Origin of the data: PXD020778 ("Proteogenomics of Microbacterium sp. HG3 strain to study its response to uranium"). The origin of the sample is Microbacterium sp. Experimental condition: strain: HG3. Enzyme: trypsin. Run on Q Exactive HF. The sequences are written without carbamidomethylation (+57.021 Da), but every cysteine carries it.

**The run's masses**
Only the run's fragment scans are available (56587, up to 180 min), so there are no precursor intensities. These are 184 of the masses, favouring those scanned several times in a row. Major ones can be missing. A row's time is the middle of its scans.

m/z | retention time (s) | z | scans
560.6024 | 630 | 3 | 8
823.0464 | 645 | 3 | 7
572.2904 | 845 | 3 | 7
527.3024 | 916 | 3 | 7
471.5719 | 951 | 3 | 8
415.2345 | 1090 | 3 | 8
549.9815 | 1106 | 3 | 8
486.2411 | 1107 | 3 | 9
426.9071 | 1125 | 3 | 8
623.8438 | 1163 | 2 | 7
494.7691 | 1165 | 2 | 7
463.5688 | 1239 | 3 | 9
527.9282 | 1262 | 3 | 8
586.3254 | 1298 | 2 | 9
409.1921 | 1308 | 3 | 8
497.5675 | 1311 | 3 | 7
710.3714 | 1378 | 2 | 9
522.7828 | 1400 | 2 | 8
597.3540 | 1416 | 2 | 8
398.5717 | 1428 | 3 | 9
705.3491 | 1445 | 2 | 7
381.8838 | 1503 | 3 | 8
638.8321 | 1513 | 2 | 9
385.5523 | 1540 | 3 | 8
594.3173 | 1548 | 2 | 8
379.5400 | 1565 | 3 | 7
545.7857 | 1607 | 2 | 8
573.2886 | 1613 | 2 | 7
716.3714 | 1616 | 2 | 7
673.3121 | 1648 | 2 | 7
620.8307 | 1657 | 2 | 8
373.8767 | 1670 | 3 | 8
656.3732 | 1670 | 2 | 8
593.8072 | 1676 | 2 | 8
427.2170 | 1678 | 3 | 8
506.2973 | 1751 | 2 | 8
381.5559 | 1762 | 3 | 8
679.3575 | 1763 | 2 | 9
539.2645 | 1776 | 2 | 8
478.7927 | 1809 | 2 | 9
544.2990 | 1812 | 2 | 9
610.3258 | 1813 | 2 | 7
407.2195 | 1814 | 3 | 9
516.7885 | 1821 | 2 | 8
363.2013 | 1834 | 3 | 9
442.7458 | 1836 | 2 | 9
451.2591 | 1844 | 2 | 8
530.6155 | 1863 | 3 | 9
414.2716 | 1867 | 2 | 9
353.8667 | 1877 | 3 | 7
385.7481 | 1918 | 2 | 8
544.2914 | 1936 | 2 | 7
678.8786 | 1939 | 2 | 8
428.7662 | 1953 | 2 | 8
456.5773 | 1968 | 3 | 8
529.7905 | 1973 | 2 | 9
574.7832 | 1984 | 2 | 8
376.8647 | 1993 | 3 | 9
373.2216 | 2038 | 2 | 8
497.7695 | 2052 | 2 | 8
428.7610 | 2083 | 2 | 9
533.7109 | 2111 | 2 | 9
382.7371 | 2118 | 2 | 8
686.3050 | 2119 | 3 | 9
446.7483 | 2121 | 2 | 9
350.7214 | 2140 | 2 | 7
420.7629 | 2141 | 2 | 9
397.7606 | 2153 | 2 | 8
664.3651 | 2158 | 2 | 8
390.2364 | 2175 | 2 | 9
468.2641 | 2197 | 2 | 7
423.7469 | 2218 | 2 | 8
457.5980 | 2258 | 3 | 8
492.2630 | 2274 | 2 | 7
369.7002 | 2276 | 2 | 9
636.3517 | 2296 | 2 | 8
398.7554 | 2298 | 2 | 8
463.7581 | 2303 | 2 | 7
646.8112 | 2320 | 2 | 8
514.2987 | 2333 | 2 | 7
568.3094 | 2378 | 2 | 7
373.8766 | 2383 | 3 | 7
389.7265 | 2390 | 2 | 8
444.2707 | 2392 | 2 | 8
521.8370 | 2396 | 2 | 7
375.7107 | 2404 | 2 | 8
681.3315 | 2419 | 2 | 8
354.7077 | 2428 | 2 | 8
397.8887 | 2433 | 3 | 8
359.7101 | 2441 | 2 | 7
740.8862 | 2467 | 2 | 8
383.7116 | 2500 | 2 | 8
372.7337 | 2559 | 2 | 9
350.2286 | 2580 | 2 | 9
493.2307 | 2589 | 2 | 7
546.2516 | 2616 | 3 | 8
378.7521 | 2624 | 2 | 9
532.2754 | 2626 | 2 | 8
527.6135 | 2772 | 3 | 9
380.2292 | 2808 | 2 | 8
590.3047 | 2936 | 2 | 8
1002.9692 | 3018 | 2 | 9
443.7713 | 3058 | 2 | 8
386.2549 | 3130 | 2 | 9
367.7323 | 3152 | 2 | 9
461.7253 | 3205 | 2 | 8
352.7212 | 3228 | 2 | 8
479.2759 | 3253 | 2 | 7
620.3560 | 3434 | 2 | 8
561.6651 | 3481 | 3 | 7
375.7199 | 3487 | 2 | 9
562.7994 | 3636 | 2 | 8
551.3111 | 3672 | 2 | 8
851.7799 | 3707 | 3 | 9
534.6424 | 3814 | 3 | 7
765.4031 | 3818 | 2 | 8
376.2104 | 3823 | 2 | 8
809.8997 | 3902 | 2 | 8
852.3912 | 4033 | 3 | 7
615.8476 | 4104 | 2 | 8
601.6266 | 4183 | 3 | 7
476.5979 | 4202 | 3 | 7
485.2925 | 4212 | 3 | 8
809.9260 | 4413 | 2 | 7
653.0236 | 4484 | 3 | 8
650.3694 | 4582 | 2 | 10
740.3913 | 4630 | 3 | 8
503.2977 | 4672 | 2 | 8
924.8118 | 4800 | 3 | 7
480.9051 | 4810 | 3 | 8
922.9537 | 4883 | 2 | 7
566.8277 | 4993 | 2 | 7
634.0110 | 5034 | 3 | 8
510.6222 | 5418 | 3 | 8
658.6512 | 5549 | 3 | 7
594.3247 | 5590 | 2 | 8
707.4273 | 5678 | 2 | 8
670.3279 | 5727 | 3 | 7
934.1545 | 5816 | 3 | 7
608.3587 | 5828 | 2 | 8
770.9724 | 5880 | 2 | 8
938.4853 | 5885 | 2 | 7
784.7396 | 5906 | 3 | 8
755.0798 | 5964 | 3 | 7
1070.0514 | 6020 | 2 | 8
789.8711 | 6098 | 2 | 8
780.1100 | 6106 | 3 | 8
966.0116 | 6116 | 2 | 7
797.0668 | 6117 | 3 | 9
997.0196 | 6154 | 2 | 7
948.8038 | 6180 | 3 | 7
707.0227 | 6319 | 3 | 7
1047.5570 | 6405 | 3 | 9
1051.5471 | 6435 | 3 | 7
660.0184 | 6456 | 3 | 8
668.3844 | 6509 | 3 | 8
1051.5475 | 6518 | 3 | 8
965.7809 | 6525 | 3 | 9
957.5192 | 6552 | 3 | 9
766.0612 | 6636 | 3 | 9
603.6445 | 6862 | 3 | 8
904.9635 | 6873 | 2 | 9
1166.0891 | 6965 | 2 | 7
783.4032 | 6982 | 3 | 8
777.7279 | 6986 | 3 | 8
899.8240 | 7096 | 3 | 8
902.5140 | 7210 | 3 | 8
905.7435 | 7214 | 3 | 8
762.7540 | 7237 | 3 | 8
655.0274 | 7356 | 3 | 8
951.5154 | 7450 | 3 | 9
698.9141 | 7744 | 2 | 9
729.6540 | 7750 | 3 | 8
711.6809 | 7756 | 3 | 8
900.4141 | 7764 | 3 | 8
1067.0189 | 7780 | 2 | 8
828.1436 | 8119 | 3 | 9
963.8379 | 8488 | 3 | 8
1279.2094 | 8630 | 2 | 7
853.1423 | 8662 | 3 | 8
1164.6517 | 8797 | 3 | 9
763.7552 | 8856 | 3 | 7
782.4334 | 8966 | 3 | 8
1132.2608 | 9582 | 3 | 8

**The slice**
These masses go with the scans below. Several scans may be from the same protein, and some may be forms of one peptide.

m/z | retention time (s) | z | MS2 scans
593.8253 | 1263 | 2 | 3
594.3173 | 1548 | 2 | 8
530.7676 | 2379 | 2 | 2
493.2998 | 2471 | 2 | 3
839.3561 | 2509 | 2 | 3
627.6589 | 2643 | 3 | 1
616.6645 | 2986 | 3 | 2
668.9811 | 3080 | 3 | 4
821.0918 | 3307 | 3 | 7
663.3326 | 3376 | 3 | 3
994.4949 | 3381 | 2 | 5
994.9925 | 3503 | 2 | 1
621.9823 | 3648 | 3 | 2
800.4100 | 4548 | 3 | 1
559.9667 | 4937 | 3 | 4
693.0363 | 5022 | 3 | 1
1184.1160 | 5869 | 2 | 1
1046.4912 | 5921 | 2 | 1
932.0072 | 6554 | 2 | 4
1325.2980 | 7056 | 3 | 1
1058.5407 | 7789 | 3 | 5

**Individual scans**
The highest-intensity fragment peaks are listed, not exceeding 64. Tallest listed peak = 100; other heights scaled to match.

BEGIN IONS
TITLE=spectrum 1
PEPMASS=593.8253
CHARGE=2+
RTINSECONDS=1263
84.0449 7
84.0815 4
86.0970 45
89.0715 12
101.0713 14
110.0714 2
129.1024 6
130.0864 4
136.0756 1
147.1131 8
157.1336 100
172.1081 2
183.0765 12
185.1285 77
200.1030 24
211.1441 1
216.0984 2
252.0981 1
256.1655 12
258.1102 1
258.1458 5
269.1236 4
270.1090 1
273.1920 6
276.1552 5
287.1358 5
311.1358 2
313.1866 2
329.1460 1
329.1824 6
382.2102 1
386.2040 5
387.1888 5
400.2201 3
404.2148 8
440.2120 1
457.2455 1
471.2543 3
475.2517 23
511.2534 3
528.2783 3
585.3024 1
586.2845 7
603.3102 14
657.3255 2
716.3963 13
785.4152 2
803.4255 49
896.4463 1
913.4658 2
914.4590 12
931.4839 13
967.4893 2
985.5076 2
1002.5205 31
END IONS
Rank 1: ALAQSLQAQEK
Estimated confidence: almost certain
Next best: none
From: ABC transporter family substrate-binding protein (F6W70_09620, A0AAD4A024, Microbacterium maritypicum)
Peak annotations: {"157.1336": "a2", "185.1285": "b2", "803.4255": "y7", "86.0970": "immonium L/I", "1002.5205": "y9", "200.1030": "int AQ", "475.2517": "y4", "101.0713": "immonium Q", "603.3102": "y5", "716.3963": "y6", "931.4839": "y8", "914.4590": "y8-NH3", "256.1655": "b3", "147.1131": "y1", "404.2148": "y3", "84.0449": "immonium E-H2O", "586.2845": "y5-NH3", "129.1024": "y1-H2O", "329.1824": "int QSL", "258.1458": "y2-H2O", "386.2040": "y3-H2O", "387.1888": "y3-NH3", "276.1552": "y2", "287.1358": "int AQS", "130.0864": "y1-NH3", "84.0815": "immonium K-NH3", "269.1236": "int AQS-H2O", "471.2543": "b5", "400.2201": "int LAQS", "313.1866": "int LAQ", "216.0984": "int QS", "913.4658": "y8-H2O", "785.4152": "y7-H2O", "311.1358": "int AQE-H2O", "172.1081": "int AQ-CO", "457.2455": "y4-H2O", "258.1102": "int QE", "329.1460": "int AQE"}

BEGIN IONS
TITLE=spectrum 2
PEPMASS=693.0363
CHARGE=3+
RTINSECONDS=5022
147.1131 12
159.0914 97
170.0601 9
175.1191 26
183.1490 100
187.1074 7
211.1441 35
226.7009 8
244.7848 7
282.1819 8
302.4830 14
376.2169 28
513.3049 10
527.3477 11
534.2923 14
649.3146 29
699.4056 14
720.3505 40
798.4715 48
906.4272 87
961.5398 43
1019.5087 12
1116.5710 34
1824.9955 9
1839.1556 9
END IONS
Rank 1: DGVKLSVVYPIWADSATQK
Estimated confidence: almost certain
Next best: none
From: ABC transporter family substrate-binding protein (F6W70_09620, A0AAD4A024, Microbacterium maritypicum)
Peak annotations: {"183.1490": "int PI-CO", "159.0914": "immonium W", "906.4272": "y8", "798.4715": "b8", "961.5398": "b9", "720.3505": "y7", "211.1441": "int PI", "1116.5710": "y10", "649.3146": "y6", "376.2169": "y3", "534.2923": "y5", "699.4056": "b7", "147.1131": "y1", "1019.5087": "y9", "513.3049": "b5", "187.1074": "int SV"}

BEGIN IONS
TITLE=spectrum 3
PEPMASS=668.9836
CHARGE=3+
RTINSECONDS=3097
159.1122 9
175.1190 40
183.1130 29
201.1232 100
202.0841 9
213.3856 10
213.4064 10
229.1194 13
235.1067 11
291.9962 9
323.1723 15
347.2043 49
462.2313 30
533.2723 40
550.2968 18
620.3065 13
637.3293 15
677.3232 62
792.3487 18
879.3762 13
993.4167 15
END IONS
Rank 1: EVPPQLNSFNSDGSADTAR
Estimated confidence: almost certain
Next best: none
From: ABC transporter family substrate-binding protein (F6W70_09620, A0AAD4A024, Microbacterium maritypicum)
Peak annotations: {"201.1232": "a2", "677.3232": "y7", "347.2043": "y3", "175.1190": "y1", "533.2723": "y5", "462.2313": "y4", "550.2968": "int PPQLN", "792.3487": "y8", "637.3293": "int PPQLNS", "993.4167": "y10", "323.1723": "int PPQ", "879.3762": "y9", "229.1194": "b2", "620.3065": "y6", "235.1067": "int SF", "202.0841": "int NS"}

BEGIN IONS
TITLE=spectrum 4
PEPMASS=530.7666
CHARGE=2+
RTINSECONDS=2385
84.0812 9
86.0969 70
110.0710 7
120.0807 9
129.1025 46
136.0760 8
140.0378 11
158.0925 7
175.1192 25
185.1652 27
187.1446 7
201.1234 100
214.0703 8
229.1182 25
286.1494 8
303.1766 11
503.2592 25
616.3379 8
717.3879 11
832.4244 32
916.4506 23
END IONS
Rank 1: DLDTLAEQR
Estimated confidence: almost certain
Next best: none
From: DeoR/GlpR family DNA-binding transcription regulator (PWF71_00610, A0AAJ5VBH1, Microbacterium maritypicum)
Peak annotations: {"201.1234": "a2", "86.0969": "immonium L/I", "832.4244": "y7", "175.1192": "y1", "229.1182": "b2", "503.2592": "y4", "717.3879": "y6", "303.1766": "y2", "286.1494": "y2-NH3", "616.3379": "y5", "158.0925": "y1-NH3"}

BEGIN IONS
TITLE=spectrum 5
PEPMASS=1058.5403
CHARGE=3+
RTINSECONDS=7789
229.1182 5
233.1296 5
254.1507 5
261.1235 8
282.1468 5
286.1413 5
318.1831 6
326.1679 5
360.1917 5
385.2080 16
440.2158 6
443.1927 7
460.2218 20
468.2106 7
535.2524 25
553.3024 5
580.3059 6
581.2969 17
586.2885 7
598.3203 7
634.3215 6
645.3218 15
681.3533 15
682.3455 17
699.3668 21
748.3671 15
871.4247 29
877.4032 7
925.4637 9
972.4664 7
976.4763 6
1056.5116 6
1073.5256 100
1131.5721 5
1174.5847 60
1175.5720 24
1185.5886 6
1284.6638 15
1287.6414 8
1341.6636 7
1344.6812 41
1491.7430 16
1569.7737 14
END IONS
Rank 1: EGLANLTPEPYVGLDLFGITPVENVGW(ox)EK
Estimated confidence: more likely than not
Next best: none
From: ABC transporter family substrate-binding protein (F6W70_09620, A0AAD4A024, Microbacterium maritypicum), if the peptide is right
Peak annotations: {"1073.5256": "y9", "1174.5847": "y10", "1344.6812": "y12", "535.2524": "y4", "699.3668": "b7", "460.2218": "y3-H2O", "682.3455": "b7-NH3", "581.2969": "b6-NH3", "385.2080": "int VGLD", "1491.7430": "y13", "681.3533": "b7-H2O", "645.3218": "int PYVGLD", "748.3671": "y6", "1284.6638": "b12", "1569.7737": "b15", "925.4637": "b9", "261.1235": "int PY", "1287.6414": "y11", "1341.6636": "b13", "586.2885": "int PEPYV", "468.2106": "b5-NH3", "877.4032": "y7", "598.3203": "b6", "580.3059": "b6-H2O", "440.2158": "int PVEN", "1185.5886": "b11", "634.3215": "y5", "318.1831": "int LFG", "1056.5116": "y9-NH3", "976.4763": "y8", "286.1413": "int GLD", "360.1917": "int PYV", "233.1296": "int PY-CO", "282.1468": "b3-H2O", "229.1182": "int LD"}

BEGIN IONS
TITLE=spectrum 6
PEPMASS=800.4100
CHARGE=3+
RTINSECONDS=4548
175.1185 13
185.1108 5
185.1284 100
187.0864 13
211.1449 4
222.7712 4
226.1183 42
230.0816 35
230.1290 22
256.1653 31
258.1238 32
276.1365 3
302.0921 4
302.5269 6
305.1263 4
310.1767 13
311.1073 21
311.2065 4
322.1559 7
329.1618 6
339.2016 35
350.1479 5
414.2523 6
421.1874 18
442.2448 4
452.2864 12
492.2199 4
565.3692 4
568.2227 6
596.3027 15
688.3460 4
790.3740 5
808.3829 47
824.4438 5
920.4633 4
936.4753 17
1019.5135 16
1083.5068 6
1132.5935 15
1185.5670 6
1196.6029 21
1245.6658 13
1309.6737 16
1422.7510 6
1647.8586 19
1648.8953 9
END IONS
Rank 1: IAAWYM(ox)PQIILM(ox)KPDGTQYK
Estimated confidence: almost certain
Next best: none
From: ABC transporter family substrate-binding protein (F6W70_09620, A0AAD4A024, Microbacterium maritypicum)
Peak annotations: {"185.1284": "b2", "808.3829": "y7", "226.1183": "int PQ", "339.2016": "int PQI", "258.1238": "int AW", "256.1653": "b3", "230.1290": "int AW-CO", "311.1073": "int YM(ox)", "1196.6029": "y10", "1647.8586": "y14", "421.1874": "int AWY", "936.4753": "y8", "1309.6737": "y11", "1019.5135": "y9-CH4SO", "596.3027": "y5", "1132.5935": "y10-CH4SO", "310.1767": "y2", "452.2864": "int PQII", "322.1559": "int WY-CO", "568.2227": "int AWYM(ox)", "1422.7510": "y12", "329.1618": "int AAW", "1083.5068": "y9", "414.2523": "a4", "350.1479": "int WY", "790.3740": "y7-H2O", "824.4438": "y14++", "492.2199": "int AAWY", "565.3692": "int PQIIL", "688.3460": "b6-CH4SO", "442.2448": "b4", "276.1365": "int M(ox)K"}

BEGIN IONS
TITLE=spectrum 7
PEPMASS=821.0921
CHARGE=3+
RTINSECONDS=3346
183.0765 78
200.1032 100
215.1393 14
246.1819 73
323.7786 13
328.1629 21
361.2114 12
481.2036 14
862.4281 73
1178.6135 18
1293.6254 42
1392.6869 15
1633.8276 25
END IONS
Rank 1: AQQTANTILQVDSTKPQFEDVK
Estimated confidence: highly likely
Next best: none
From: ABC transporter family substrate-binding protein (F6W70_09620, A0AAD4A024, Microbacterium maritypicum)
Peak annotations: {"200.1032": "b2", "183.0765": "b2-NH3", "862.4281": "y7", "246.1819": "y2", "1293.6254": "y11", "1633.8276": "y14", "328.1629": "b3", "1178.6135": "y10", "1392.6869": "y12", "215.1393": "int TI", "361.2114": "y3"}

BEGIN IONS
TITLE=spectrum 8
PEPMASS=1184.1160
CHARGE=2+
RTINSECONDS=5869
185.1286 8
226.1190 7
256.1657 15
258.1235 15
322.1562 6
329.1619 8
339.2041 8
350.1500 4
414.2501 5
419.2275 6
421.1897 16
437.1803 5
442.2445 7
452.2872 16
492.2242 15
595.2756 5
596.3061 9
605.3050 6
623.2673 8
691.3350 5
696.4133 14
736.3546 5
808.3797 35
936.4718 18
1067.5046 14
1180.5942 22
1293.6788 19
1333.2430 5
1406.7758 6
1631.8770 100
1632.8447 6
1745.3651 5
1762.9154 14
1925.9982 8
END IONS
Relative to scan 6, the neutral mass is about 31.99 Da lighter. Recurring here: scan 6's b2, b3, b4, y5, y7 and y8.
Rank 1: IAAWYMPQIILMKPDGTQYK
Estimated confidence: almost certain
Next best: none
From: ABC transporter family substrate-binding protein (F6W70_09620, A0AAD4A024, Microbacterium maritypicum)
Peak annotations: {"1631.8770": "y14", "808.3797": "y7", "1180.5942": "y10", "1293.6788": "y11", "936.4718": "y8", "452.2872": "int PQII", "258.1235": "int AW", "256.1657": "b3", "492.2242": "int AAWY", "1762.9154": "y15", "1067.5046": "y9", "696.4133": "int PQIILM", "596.3061": "y5", "1925.9982": "y16", "339.2041": "int PQI", "329.1619": "int AAW", "185.1286": "b2", "442.2445": "b4", "226.1190": "int PQ", "605.3050": "b5", "322.1562": "int WY-CO", "1406.7758": "y12", "414.2501": "a4", "736.3546": "b6", "350.1500": "int WY"}

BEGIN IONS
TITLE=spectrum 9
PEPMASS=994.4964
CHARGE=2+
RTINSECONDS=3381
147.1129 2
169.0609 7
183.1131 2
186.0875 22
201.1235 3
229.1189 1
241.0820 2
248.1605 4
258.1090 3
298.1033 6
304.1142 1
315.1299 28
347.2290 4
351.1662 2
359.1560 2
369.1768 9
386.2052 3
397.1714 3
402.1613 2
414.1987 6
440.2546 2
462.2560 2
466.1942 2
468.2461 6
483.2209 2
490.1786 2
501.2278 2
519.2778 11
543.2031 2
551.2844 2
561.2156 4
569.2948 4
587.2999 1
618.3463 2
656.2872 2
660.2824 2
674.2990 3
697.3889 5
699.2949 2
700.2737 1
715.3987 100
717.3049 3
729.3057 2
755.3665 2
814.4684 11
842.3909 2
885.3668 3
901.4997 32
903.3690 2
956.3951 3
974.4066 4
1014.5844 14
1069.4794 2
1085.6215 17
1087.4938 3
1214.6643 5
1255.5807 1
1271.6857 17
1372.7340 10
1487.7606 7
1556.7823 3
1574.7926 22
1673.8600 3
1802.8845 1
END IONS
Rank 1: GQEVSDTGEAISVPVGDVTK
Estimated confidence: almost certain
Next best: none
Peak annotations: {"715.3987": "y7", "901.4997": "y9", "315.1299": "b3", "186.0875": "b2", "1574.7926": "y16", "1271.6857": "y13", "1085.6215": "y11", "1014.5844": "y10", "519.2778": "y5", "814.4684": "y8", "1372.7340": "y14", "369.1768": "int PVGD", "169.0609": "b2-NH3", "1487.7606": "y15", "468.2461": "int PVGDV", "298.1033": "b3-NH3", "414.1987": "b4", "1214.6643": "y12", "697.3889": "y7-H2O", "347.2290": "y3", "248.1605": "y2", "974.4066": "b10", "569.2948": "int PVGDVT", "1673.8600": "y17", "397.1714": "b4-NH3", "956.3951": "b10-H2O", "386.2052": "a4", "1087.4938": "b11", "885.3668": "b9-H2O", "258.1090": "int QE", "717.3049": "b7", "201.1235": "int IS", "1556.7823": "y16-H2O", "903.3690": "b9", "1069.4794": "b11-H2O", "699.2949": "b7-H2O", "183.1131": "int IS-H2O", "501.2278": "b5", "462.2560": "y4", "618.3463": "y6", "147.1129": "y1", "359.1560": "int TGEA", "483.2209": "b5-H2O", "304.1142": "int SDT", "1255.5807": "b13-H2O", "229.1189": "int EV", "700.2737": "b7-NH3"}

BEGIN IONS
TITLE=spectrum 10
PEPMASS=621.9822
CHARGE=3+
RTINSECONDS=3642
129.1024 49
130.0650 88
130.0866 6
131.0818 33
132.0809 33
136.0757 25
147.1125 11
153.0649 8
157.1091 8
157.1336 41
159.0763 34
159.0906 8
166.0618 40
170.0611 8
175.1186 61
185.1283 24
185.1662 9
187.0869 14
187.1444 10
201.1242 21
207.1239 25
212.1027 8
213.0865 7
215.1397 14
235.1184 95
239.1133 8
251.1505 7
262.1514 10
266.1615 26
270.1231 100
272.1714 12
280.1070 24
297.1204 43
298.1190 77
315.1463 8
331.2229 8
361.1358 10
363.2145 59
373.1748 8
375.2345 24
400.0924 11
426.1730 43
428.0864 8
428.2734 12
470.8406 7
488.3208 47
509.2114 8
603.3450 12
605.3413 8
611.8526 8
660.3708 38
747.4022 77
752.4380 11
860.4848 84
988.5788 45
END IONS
Rank 1: (pyro)-QWQTDPHKLSGDIISR
Estimated confidence: almost certain
Next best: none
Peak annotations: {"270.1231": "a2", "235.1184": "int PH", "860.4848": "y8", "298.1190": "b2", "747.4022": "y7", "175.1186": "y1", "363.2145": "int PHK", "488.3208": "y4", "988.5788": "y9", "426.1730": "b3", "660.3708": "y6", "266.1615": "int HK", "207.1239": "int PH-CO", "375.2345": "y3", "280.1070": "b2-H2O", "201.1242": "int LS", "603.3450": "y5", "262.1514": "y2", "315.1463": "int WQ", "157.1091": "y1-H2O", "509.2114": "b4-H2O", "159.0906": "immonium W", "611.8526": "y11++", "373.1748": "int LSGD", "213.0865": "int DP"}

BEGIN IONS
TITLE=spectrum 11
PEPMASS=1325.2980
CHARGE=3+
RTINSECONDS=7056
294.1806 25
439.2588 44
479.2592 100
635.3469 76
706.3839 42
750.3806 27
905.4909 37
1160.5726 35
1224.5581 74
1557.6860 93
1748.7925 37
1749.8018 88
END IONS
Rank 1: GYVSFKPNPEWWGDAPLLDEVTM(ox)TGM(ox)DAQAGVNAFK
Estimated confidence: about even
Next best: none
From: ABC transporter family substrate-binding protein (F6W70_09620, A0AAD4A024, Microbacterium maritypicum), if the peptide is right
Peak annotations: {"479.2592": "y4", "635.3469": "y6", "1224.5581": "y12", "706.3839": "y7", "905.4909": "y9", "294.1806": "y2"}

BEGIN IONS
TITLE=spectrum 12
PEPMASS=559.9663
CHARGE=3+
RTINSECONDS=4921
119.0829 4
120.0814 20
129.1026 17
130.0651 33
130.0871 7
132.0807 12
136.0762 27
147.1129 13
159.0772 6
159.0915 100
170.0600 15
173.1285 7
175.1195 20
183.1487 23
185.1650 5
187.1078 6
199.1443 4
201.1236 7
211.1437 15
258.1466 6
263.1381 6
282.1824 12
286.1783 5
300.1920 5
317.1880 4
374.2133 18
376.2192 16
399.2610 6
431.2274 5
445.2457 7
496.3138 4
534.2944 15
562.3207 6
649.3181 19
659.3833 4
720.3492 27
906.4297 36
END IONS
Relative to scan 2, this peptide measures about 399.21 Da lighter. The peaks in common include that scan's y1, y3, y5, y6, y7 and y8. Moved by the same mass: scan 2's b7 to 300.1920 (b3 here), b8 to 399.2610 (b4 here), b9 to 562.3207 (b5 here).
Rank 1: LSVVYPIWADSATQK
Estimated confidence: almost certain
Next best: none
From: ABC transporter family substrate-binding protein (F6W70_09620, A0AAD4A024, Microbacterium maritypicum)
Peak annotations: {"159.0915": "immonium W", "906.4297": "y8", "136.0762": "immonium Y", "720.3492": "y7", "183.1487": "int PI-CO", "649.3181": "y6", "129.1026": "y1-H2O", "376.2192": "y3", "211.1437": "int PI", "534.2944": "y5", "147.1129": "y1", "282.1824": "b3-H2O", "130.0871": "y1-NH3", "173.1285": "a2", "201.1236": "b2", "159.0772": "int SA", "399.2610": "b4", "187.1078": "int SV", "263.1381": "int VY", "258.1466": "y2-NH3", "562.3207": "b5", "286.1783": "int SVV", "300.1920": "b3", "659.3833": "b6", "199.1443": "int VV"}

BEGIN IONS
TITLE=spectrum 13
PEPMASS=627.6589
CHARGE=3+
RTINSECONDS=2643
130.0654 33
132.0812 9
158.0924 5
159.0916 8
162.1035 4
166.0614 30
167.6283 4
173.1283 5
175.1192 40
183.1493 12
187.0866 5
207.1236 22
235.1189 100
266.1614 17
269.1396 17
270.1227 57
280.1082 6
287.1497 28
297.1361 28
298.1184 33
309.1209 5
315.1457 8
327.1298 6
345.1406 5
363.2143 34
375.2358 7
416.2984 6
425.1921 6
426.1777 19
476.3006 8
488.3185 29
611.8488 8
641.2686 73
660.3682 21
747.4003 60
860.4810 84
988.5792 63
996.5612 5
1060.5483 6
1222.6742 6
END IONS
Relative to scan 10, the neutral mass is about 17.03 Da heavier. Recurring here: that scan's y1, y3, y4, y6, y7, y8, y9 and y11++. Moved by the same mass: scan 10's b2 to 315.1457.
Rank 1: QWQTDPHKLSGDIISR
Estimated confidence: almost certain
Next best: none
Peak annotations: {"235.1189": "int PH", "860.4810": "y8", "641.2686": "b5-H2O", "988.5792": "y9", "747.4003": "y7", "175.1192": "y1", "363.2143": "int PHK", "298.1184": "b2-NH3", "488.3185": "y4", "297.1361": "b2-H2O", "287.1497": "a2", "207.1236": "int PH-CO", "660.3682": "y6", "426.1777": "b3-NH3", "266.1614": "int HK", "611.8488": "y11++", "159.0916": "immonium W", "476.3006": "int PHKL", "315.1457": "b2", "375.2358": "y3", "327.1298": "int QTD-H2O", "425.1921": "b3-H2O", "158.0924": "y1-NH3", "345.1406": "int QTD"}

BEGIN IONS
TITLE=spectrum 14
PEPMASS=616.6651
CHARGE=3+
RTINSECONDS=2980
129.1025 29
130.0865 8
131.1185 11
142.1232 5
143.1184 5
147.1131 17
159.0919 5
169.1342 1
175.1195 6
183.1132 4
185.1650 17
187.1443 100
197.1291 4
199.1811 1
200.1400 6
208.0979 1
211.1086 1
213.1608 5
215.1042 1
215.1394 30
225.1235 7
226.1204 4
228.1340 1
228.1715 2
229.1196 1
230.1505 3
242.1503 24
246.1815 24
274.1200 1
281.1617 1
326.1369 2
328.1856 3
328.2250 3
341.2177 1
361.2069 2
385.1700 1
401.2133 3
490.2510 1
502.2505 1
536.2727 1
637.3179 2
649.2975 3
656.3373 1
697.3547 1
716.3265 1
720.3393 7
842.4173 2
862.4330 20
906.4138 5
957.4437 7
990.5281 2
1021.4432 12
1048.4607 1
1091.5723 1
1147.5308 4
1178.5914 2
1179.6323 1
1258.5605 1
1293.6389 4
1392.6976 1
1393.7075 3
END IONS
Against scan 7, this peptide measures about 613.28 Da lighter. Shared peaks include scan 7's y2, y3, y7, y10, y11 and y12.
Rank 1: TILQVDSTKPQFEDVK
Estimated confidence: almost certain
Next best: none
From: ABC transporter family substrate-binding protein (F6W70_09620, A0AAD4A024, Microbacterium maritypicum)
Peak annotations: {"187.1443": "a2", "215.1394": "b2", "129.1025": "y1-H2O", "246.1815": "y2", "242.1503": "int LQ", "862.4330": "y7", "147.1131": "y1", "130.0865": "y1-NH3", "200.1400": "int QV-CO", "1293.6389": "y11", "226.1204": "int PQ", "197.1291": "b2-H2O", "328.2250": "b3", "230.1505": "int TK", "361.2069": "y3", "1178.5914": "y10", "228.1715": "y2-H2O", "637.3179": "y5", "990.5281": "y8", "215.1042": "int VD", "341.2177": "int LQV", "228.1340": "int QV", "1392.6976": "y12", "490.2510": "y4", "716.3265": "int PQFEDV", "1091.5723": "y9"}

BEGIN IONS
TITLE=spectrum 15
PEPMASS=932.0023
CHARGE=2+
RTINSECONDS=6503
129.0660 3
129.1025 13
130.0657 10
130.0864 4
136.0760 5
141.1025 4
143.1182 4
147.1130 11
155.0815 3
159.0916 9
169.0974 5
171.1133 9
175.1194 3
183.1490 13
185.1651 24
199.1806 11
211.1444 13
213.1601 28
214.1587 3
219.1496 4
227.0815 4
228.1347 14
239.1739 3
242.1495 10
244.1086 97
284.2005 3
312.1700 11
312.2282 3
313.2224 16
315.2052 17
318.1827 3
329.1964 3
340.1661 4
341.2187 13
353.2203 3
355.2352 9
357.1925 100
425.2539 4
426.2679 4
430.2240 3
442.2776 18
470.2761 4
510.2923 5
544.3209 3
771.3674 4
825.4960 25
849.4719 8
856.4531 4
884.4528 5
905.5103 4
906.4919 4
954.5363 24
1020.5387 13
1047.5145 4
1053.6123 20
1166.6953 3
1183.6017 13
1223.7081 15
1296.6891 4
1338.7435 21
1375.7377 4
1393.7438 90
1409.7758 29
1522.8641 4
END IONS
Rank 1: WGLIPLYNGPQ(deam)IYTVK
Estimated confidence: more likely than not
Next best: WGLIPLYN(deam)GPQIYTVK, less likely
The peaks do not settle the modification site.
From: ABC transporter family substrate-binding protein (F6W70_09620, A0AAD4A024, Microbacterium maritypicum)
Peak annotations, taking the likeliest candidate: {"357.1925": "b3", "244.1086": "b2", "1393.7438": "y12", "183.1490": "int IP-CO", "211.1444": "int IP", "1020.5387": "y9", "129.1025": "y1-H2O", "1183.6017": "y10", "147.1130": "y1", "171.1133": "int GL", "159.0916": "immonium W", "849.4719": "y7", "510.2923": "y4", "136.0760": "immonium Y", "1375.7377": "y12-H2O", "906.4919": "y8", "130.0864": "y1-NH3", "143.1182": "int GL-CO", "1296.6891": "y11", "470.2761": "b4", "155.0815": "int GP", "329.1964": "a3"}

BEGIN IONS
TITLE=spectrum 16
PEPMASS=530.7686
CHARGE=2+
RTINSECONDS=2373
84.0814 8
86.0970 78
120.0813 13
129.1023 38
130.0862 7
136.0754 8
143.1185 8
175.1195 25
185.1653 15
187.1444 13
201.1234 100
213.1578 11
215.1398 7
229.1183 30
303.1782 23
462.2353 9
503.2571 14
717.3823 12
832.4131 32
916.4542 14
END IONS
The same precursor as scan 4 and at about the same time. Recurring here: scan 4's b2, y1, y2, y4, y6 and y7.
Rank 1: DLDTLAEQR
Estimated confidence: almost certain
Next best: none
From: DeoR/GlpR family DNA-binding transcription regulator (PWF71_00610, A0AAJ5VBH1, Microbacterium maritypicum)
Peak annotations: {"201.1234": "a2", "86.0970": "immonium L/I", "832.4131": "y7", "229.1183": "b2", "175.1195": "y1", "303.1782": "y2", "503.2571": "y4", "187.1444": "int TL-CO", "717.3823": "y6", "215.1398": "int TL"}

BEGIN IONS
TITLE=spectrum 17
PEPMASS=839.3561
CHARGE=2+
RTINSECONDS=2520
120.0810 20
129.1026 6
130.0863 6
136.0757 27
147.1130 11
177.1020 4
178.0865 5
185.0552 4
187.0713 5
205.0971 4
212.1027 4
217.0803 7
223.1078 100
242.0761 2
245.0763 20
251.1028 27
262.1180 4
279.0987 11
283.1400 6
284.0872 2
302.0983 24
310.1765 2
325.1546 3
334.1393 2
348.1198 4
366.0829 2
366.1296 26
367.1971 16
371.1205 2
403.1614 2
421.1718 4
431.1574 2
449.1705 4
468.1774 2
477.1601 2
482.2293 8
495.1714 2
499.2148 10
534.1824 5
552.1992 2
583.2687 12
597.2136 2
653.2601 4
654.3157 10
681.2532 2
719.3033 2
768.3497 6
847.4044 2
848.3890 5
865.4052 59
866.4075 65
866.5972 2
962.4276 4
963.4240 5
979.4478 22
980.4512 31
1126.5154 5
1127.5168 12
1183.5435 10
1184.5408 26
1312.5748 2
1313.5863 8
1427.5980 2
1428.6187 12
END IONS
Rank 1: SYDEGFNPNATDGYK
Estimated confidence: almost certain
Next best: none
From: ABC transporter family substrate-binding protein (F6W70_09620, A0AAD4A024, Microbacterium maritypicum)
Peak annotations: {"223.1078": "a2", "866.4075": "y8 iso1", "865.4052": "y8", "136.0757": "immonium Y", "251.1028": "b2", "366.1296": "b3", "302.0983": "int DEG", "979.4478": "y9", "245.0763": "int DE", "120.0810": "immonium F", "367.1971": "y3", "583.2687": "y5", "279.0987": "int YD", "147.1130": "y1", "499.2148": "int PNATD", "654.3157": "y6", "1183.5435": "y11", "482.2293": "y4", "217.0803": "int TD", "130.0863": "y1-NH3", "129.1026": "y1-H2O", "768.3497": "y7", "283.1400": "int PNA", "1126.5154": "y10", "187.0713": "int EG", "848.3890": "y8-NH3", "534.1824": "b5-H2O", "963.4240": "y9-NH3 iso1", "262.1180": "int FN", "962.4276": "y9-NH3", "348.1198": "b3-H2O", "205.0971": "int GF", "212.1027": "int NP", "177.1020": "int GF-CO", "1427.5980": "y13", "847.4044": "y8-H2O", "477.1601": "b4-H2O", "495.1714": "b4", "284.0872": "int DEG-H2O", "334.1393": "int EGF", "310.1765": "y2", "552.1992": "b5", "681.2532": "b6-H2O", "1312.5748": "y12"}

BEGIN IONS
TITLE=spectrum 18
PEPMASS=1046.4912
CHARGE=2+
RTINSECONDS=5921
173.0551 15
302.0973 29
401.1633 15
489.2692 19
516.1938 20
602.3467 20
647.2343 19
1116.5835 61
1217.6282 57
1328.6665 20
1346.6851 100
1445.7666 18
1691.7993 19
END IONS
Rank 1: N(deam)GEVDMVETGSQELIDQVK
Estimated confidence: almost certain
Next best: none
From: ABC transporter family substrate-binding protein (F6W70_09620, A0AAD4A024, Microbacterium maritypicum)
Peak annotations: {"1346.6851": "y12", "1116.5835": "y10", "1217.6282": "y11", "302.0973": "b3", "602.3467": "y5", "516.1938": "b5", "1328.6665": "y12-H2O", "489.2692": "y4", "1691.7993": "y15", "647.2343": "b6", "1445.7666": "y13", "401.1633": "b4", "173.0551": "b2"}

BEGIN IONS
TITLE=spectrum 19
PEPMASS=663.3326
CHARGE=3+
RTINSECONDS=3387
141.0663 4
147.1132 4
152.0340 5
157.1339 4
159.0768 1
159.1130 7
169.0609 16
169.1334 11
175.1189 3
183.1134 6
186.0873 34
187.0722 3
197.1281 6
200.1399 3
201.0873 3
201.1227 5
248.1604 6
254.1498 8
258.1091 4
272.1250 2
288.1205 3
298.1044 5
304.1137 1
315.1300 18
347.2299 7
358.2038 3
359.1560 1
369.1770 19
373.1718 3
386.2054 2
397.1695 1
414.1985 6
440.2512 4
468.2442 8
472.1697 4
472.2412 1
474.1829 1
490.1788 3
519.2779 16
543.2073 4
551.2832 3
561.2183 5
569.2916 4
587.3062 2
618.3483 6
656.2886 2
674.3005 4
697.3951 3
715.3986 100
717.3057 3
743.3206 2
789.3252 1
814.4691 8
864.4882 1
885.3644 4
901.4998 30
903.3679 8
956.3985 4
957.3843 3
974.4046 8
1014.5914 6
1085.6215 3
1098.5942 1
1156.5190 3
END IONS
Same neutral mass as scan 9, at another charge and at about the same time. Recurring here: that scan's y3, y5, y6, y7, y8, y9, y10 and y11.
Rank 1: GQEVSDTGEAISVPVGDVTK
Estimated confidence: almost certain
Next best: none
Peak annotations: {"715.3986": "y7", "186.0873": "b2", "901.4998": "y9", "369.1770": "int PVGD", "315.1300": "b3", "169.0609": "b2-NH3", "519.2779": "y5", "169.1334": "int VP-CO", "254.1498": "int PVG", "814.4691": "y8", "903.3679": "b9", "468.2442": "int PVGDV", "974.4046": "b10", "347.2299": "y3", "197.1281": "int VP", "618.3483": "y6", "414.1985": "b4", "248.1604": "y2", "1014.5914": "y10", "183.1134": "int IS-H2O", "201.1227": "int IS", "298.1044": "b3-NH3", "141.0663": "int TG-H2O", "258.1091": "int QE", "147.1132": "y1", "569.2916": "int PVGDVT", "956.3985": "b10-H2O", "885.3644": "b9-H2O", "1156.5190": "b12-H2O", "187.0722": "int GE", "697.3951": "y7-H2O", "358.2038": "y7++", "373.1718": "int GDVT", "288.1205": "int TGE", "1085.6215": "y11", "201.0873": "int EA", "717.3057": "b7", "957.3843": "b10-NH3", "272.1250": "int VGD", "386.2054": "a4", "159.0768": "int TG", "359.1560": "int TGEA", "397.1695": "b4-NH3", "304.1137": "int SDT"}

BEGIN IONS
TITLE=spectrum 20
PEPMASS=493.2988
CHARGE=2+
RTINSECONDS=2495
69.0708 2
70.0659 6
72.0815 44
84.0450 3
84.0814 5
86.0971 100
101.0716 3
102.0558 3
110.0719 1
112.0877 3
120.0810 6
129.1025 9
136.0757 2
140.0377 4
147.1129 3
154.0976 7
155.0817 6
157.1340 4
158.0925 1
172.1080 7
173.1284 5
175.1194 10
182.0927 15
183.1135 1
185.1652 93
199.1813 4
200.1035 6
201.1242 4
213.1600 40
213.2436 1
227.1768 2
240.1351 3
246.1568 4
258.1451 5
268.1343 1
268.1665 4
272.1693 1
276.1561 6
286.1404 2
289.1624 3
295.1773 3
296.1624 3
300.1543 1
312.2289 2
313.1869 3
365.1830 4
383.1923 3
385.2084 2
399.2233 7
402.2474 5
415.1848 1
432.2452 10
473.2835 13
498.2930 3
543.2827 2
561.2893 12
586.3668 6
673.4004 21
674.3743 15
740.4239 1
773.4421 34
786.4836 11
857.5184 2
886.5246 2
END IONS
Rank 1: VIVIEGVEK
Estimated confidence: highly likely
Next best: none
From: UDP-N-acetylglucosamine 1-carboxyvinyltransferase (murA, A0ACD4B1I0, Microbacterium maritypicum)
Peak annotations: {"86.0971": "immonium L/I", "185.1652": "a2", "72.0815": "immonium V", "213.1600": "b2", "773.4421": "y7", "674.3743": "y6", "561.2893": "y5", "432.2452": "y4", "129.1025": "y1-H2O", "399.2233": "int VIEG", "276.1561": "y2", "258.1451": "y2-H2O", "84.0814": "immonium K-NH3", "84.0450": "immonium E-H2O", "147.1129": "y1", "102.0558": "immonium E", "886.5246": "y8", "543.2827": "y5-H2O", "286.1404": "int EGV", "312.2289": "b3", "300.1543": "int IEG", "415.1848": "int EGVE"}

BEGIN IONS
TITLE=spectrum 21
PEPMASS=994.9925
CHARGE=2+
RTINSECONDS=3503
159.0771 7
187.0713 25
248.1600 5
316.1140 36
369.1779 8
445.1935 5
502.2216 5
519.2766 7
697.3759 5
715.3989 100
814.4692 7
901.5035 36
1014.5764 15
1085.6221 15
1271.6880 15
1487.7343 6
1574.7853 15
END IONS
Against scan 9, this peptide measures about 0.99 Da heavier. The peaks in common include scan 9's y7, y8, y9, y10, y11, y13, y15 and y16. Shifted by that mass: scan 9's b3 to 316.1140, b5 to 502.2216.
Rank 1: GQ(deam)EVSDTGEAISVPVGDVTK
Estimated confidence: almost certain
Next best: none
Peak annotations: {"715.3989": "y7", "316.1140": "b3", "901.5035": "y9", "187.0713": "b2", "1085.6221": "y11", "1014.5764": "y10", "1271.6880": "y13", "1574.7853": "y16", "369.1779": "int PVGD", "814.4692": "y8", "519.2766": "y5", "159.0771": "a2", "1487.7343": "y15", "248.1600": "y2", "502.2216": "b5", "445.1935": "int Q(deam)EVS", "697.3759": "y7-H2O"}

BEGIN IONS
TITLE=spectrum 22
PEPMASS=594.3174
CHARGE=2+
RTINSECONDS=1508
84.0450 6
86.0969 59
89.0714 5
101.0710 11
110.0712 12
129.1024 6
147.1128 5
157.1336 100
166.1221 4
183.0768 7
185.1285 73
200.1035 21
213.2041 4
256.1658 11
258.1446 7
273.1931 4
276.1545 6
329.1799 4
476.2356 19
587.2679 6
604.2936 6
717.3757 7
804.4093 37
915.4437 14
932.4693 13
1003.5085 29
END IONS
Against scan 1, the neutral mass is about 0.98 Da heavier. Recurring here: that scan's b2, b3, y1 and y2. Shifted by that mass: that scan's y4 to 476.2356, y5 to 604.2936, y6 to 717.3757, y7 to 804.4093, y8 to 932.4693.
Rank 1: ALAQSLQAQ(deam)EK
Estimated confidence: almost certain
Next best: none
From: ABC transporter family substrate-binding protein (F6W70_09620, A0AAD4A024, Microbacterium maritypicum)
Peak annotations: {"157.1336": "a2", "185.1285": "b2", "86.0969": "immonium L/I", "804.4093": "y7", "1003.5085": "y9", "200.1035": "int AQ", "476.2356": "y4", "915.4437": "y8-NH3", "932.4693": "y8", "256.1658": "b3", "101.0710": "immonium Q", "258.1446": "y2-H2O", "717.3757": "y6", "587.2679": "y5-NH3", "276.1545": "y2", "129.1024": "y1-H2O", "84.0450": "immonium E-H2O", "604.2936": "y5", "147.1128": "y1", "329.1799": "int QSL"}

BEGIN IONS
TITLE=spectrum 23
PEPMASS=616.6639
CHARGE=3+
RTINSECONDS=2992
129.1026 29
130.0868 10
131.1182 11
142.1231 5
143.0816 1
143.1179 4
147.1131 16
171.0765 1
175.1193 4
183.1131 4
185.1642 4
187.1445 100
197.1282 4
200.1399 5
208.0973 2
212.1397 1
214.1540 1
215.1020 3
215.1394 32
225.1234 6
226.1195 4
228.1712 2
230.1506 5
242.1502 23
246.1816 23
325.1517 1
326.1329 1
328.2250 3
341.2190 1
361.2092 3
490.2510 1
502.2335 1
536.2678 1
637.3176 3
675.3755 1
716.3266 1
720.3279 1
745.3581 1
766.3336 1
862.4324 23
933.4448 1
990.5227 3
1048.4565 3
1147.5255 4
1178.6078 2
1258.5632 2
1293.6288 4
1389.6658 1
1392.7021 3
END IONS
Same precursor as scan 14 and at about the same time. The peaks in common include that scan's y3, y4, y5, y7, y8, y10, y11 and y12.
Rank 1: TILQVDSTKPQFEDVK
Estimated confidence: almost certain
Next best: none
From: ABC transporter family substrate-binding protein (F6W70_09620, A0AAD4A024, Microbacterium maritypicum)
Peak annotations: {"187.1445": "a2", "215.1394": "b2", "129.1026": "y1-H2O", "242.1502": "int LQ", "246.1816": "y2", "862.4324": "y7", "147.1131": "y1", "130.0868": "y1-NH3", "230.1506": "int TK", "1293.6288": "y11", "197.1282": "b2-H2O", "226.1195": "int PQ", "361.2092": "y3", "990.5227": "y8", "1392.7021": "y12", "637.3176": "y5", "215.1020": "int VD", "328.2250": "b3", "1178.6078": "y10", "228.1712": "y2-H2O", "212.1397": "int TK-H2O", "716.3266": "int PQFEDV", "214.1540": "int LQ-CO", "490.2510": "y4", "341.2190": "int LQV", "502.2335": "int PQFE"}

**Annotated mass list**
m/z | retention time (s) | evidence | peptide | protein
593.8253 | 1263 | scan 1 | ALAQSLQAQEK | ABC transporter family substrate-binding protein (A0AAD4A024)
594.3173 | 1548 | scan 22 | ALAQSLQAQ(deam)EK | ABC transporter family substrate-binding protein (A0AAD4A024)
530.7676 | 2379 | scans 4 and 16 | DLDTLAEQR | DeoR/GlpR family DNA-binding transcription regulator (A0AAJ5VBH1)
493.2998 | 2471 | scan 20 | VIVIEGVEK | murA
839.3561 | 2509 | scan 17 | SYDEGFNPNATDGYK | ABC transporter family substrate-binding protein (A0AAD4A024)
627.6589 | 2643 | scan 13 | QWQTDPHKLSGDIISR | -
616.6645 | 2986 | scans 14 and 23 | TILQVDSTKPQFEDVK | ABC transporter family substrate-binding protein (A0AAD4A024)
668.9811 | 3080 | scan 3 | EVPPQLNSFNSDGSADTAR | ABC transporter family substrate-binding protein (A0AAD4A024)
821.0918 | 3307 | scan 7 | AQQTANTILQVDSTKPQFEDVK | ABC transporter family substrate-binding protein (A0AAD4A024)
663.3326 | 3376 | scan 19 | GQEVSDTGEAISVPVGDVTK | -
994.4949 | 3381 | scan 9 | GQEVSDTGEAISVPVGDVTK | -
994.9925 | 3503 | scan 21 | GQ(deam)EVSDTGEAISVPVGDVTK | -
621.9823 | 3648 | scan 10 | (pyro)-QWQTDPHKLSGDIISR | -
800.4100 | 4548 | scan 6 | IAAWYM(ox)PQIILM(ox)KPDGTQYK | ABC transporter family substrate-binding protein (A0AAD4A024)
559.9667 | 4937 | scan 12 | LSVVYPIWADSATQK | ABC transporter family substrate-binding protein (A0AAD4A024)
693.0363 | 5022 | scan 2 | DGVKLSVVYPIWADSATQK | ABC transporter family substrate-binding protein (A0AAD4A024)
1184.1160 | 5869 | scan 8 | IAAWYMPQIILMKPDGTQYK | ABC transporter family substrate-binding protein (A0AAD4A024)
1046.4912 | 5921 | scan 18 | N(deam)GEVDMVETGSQELIDQVK | ABC transporter family substrate-binding protein (A0AAD4A024)
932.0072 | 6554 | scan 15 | WGLIPLYNGPQ(deam)IYTVK (site uncertain) | ABC transporter family substrate-binding protein (A0AAD4A024)
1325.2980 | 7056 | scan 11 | GYVSFKPNPEWWGDAPLLDEVTM(ox)TGM(ox)DAQAGVNAFK (uncertain) | ABC transporter family substrate-binding protein (A0AAD4A024), if the peptide is right
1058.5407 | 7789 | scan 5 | EGLANLTPEPYVGLDLFGITPVENVGW(ox)EK (uncertain) | ABC transporter family substrate-binding protein (A0AAD4A024), if the peptide is right

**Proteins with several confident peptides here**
- Scans 1, 2, 3, 6, 7, 8, 12, 14, 15, 17, 18, 22 and 23: 10 peptides of ABC transporter family substrate-binding protein (F6W70_09620, A0AAD4A024, Microbacterium maritypicum). These scans cover residues 67-105, 154-168, 275-293, 303-324, 401-430 and 525-540 of its 569 residues. Scans 5 and 11 may belong here too.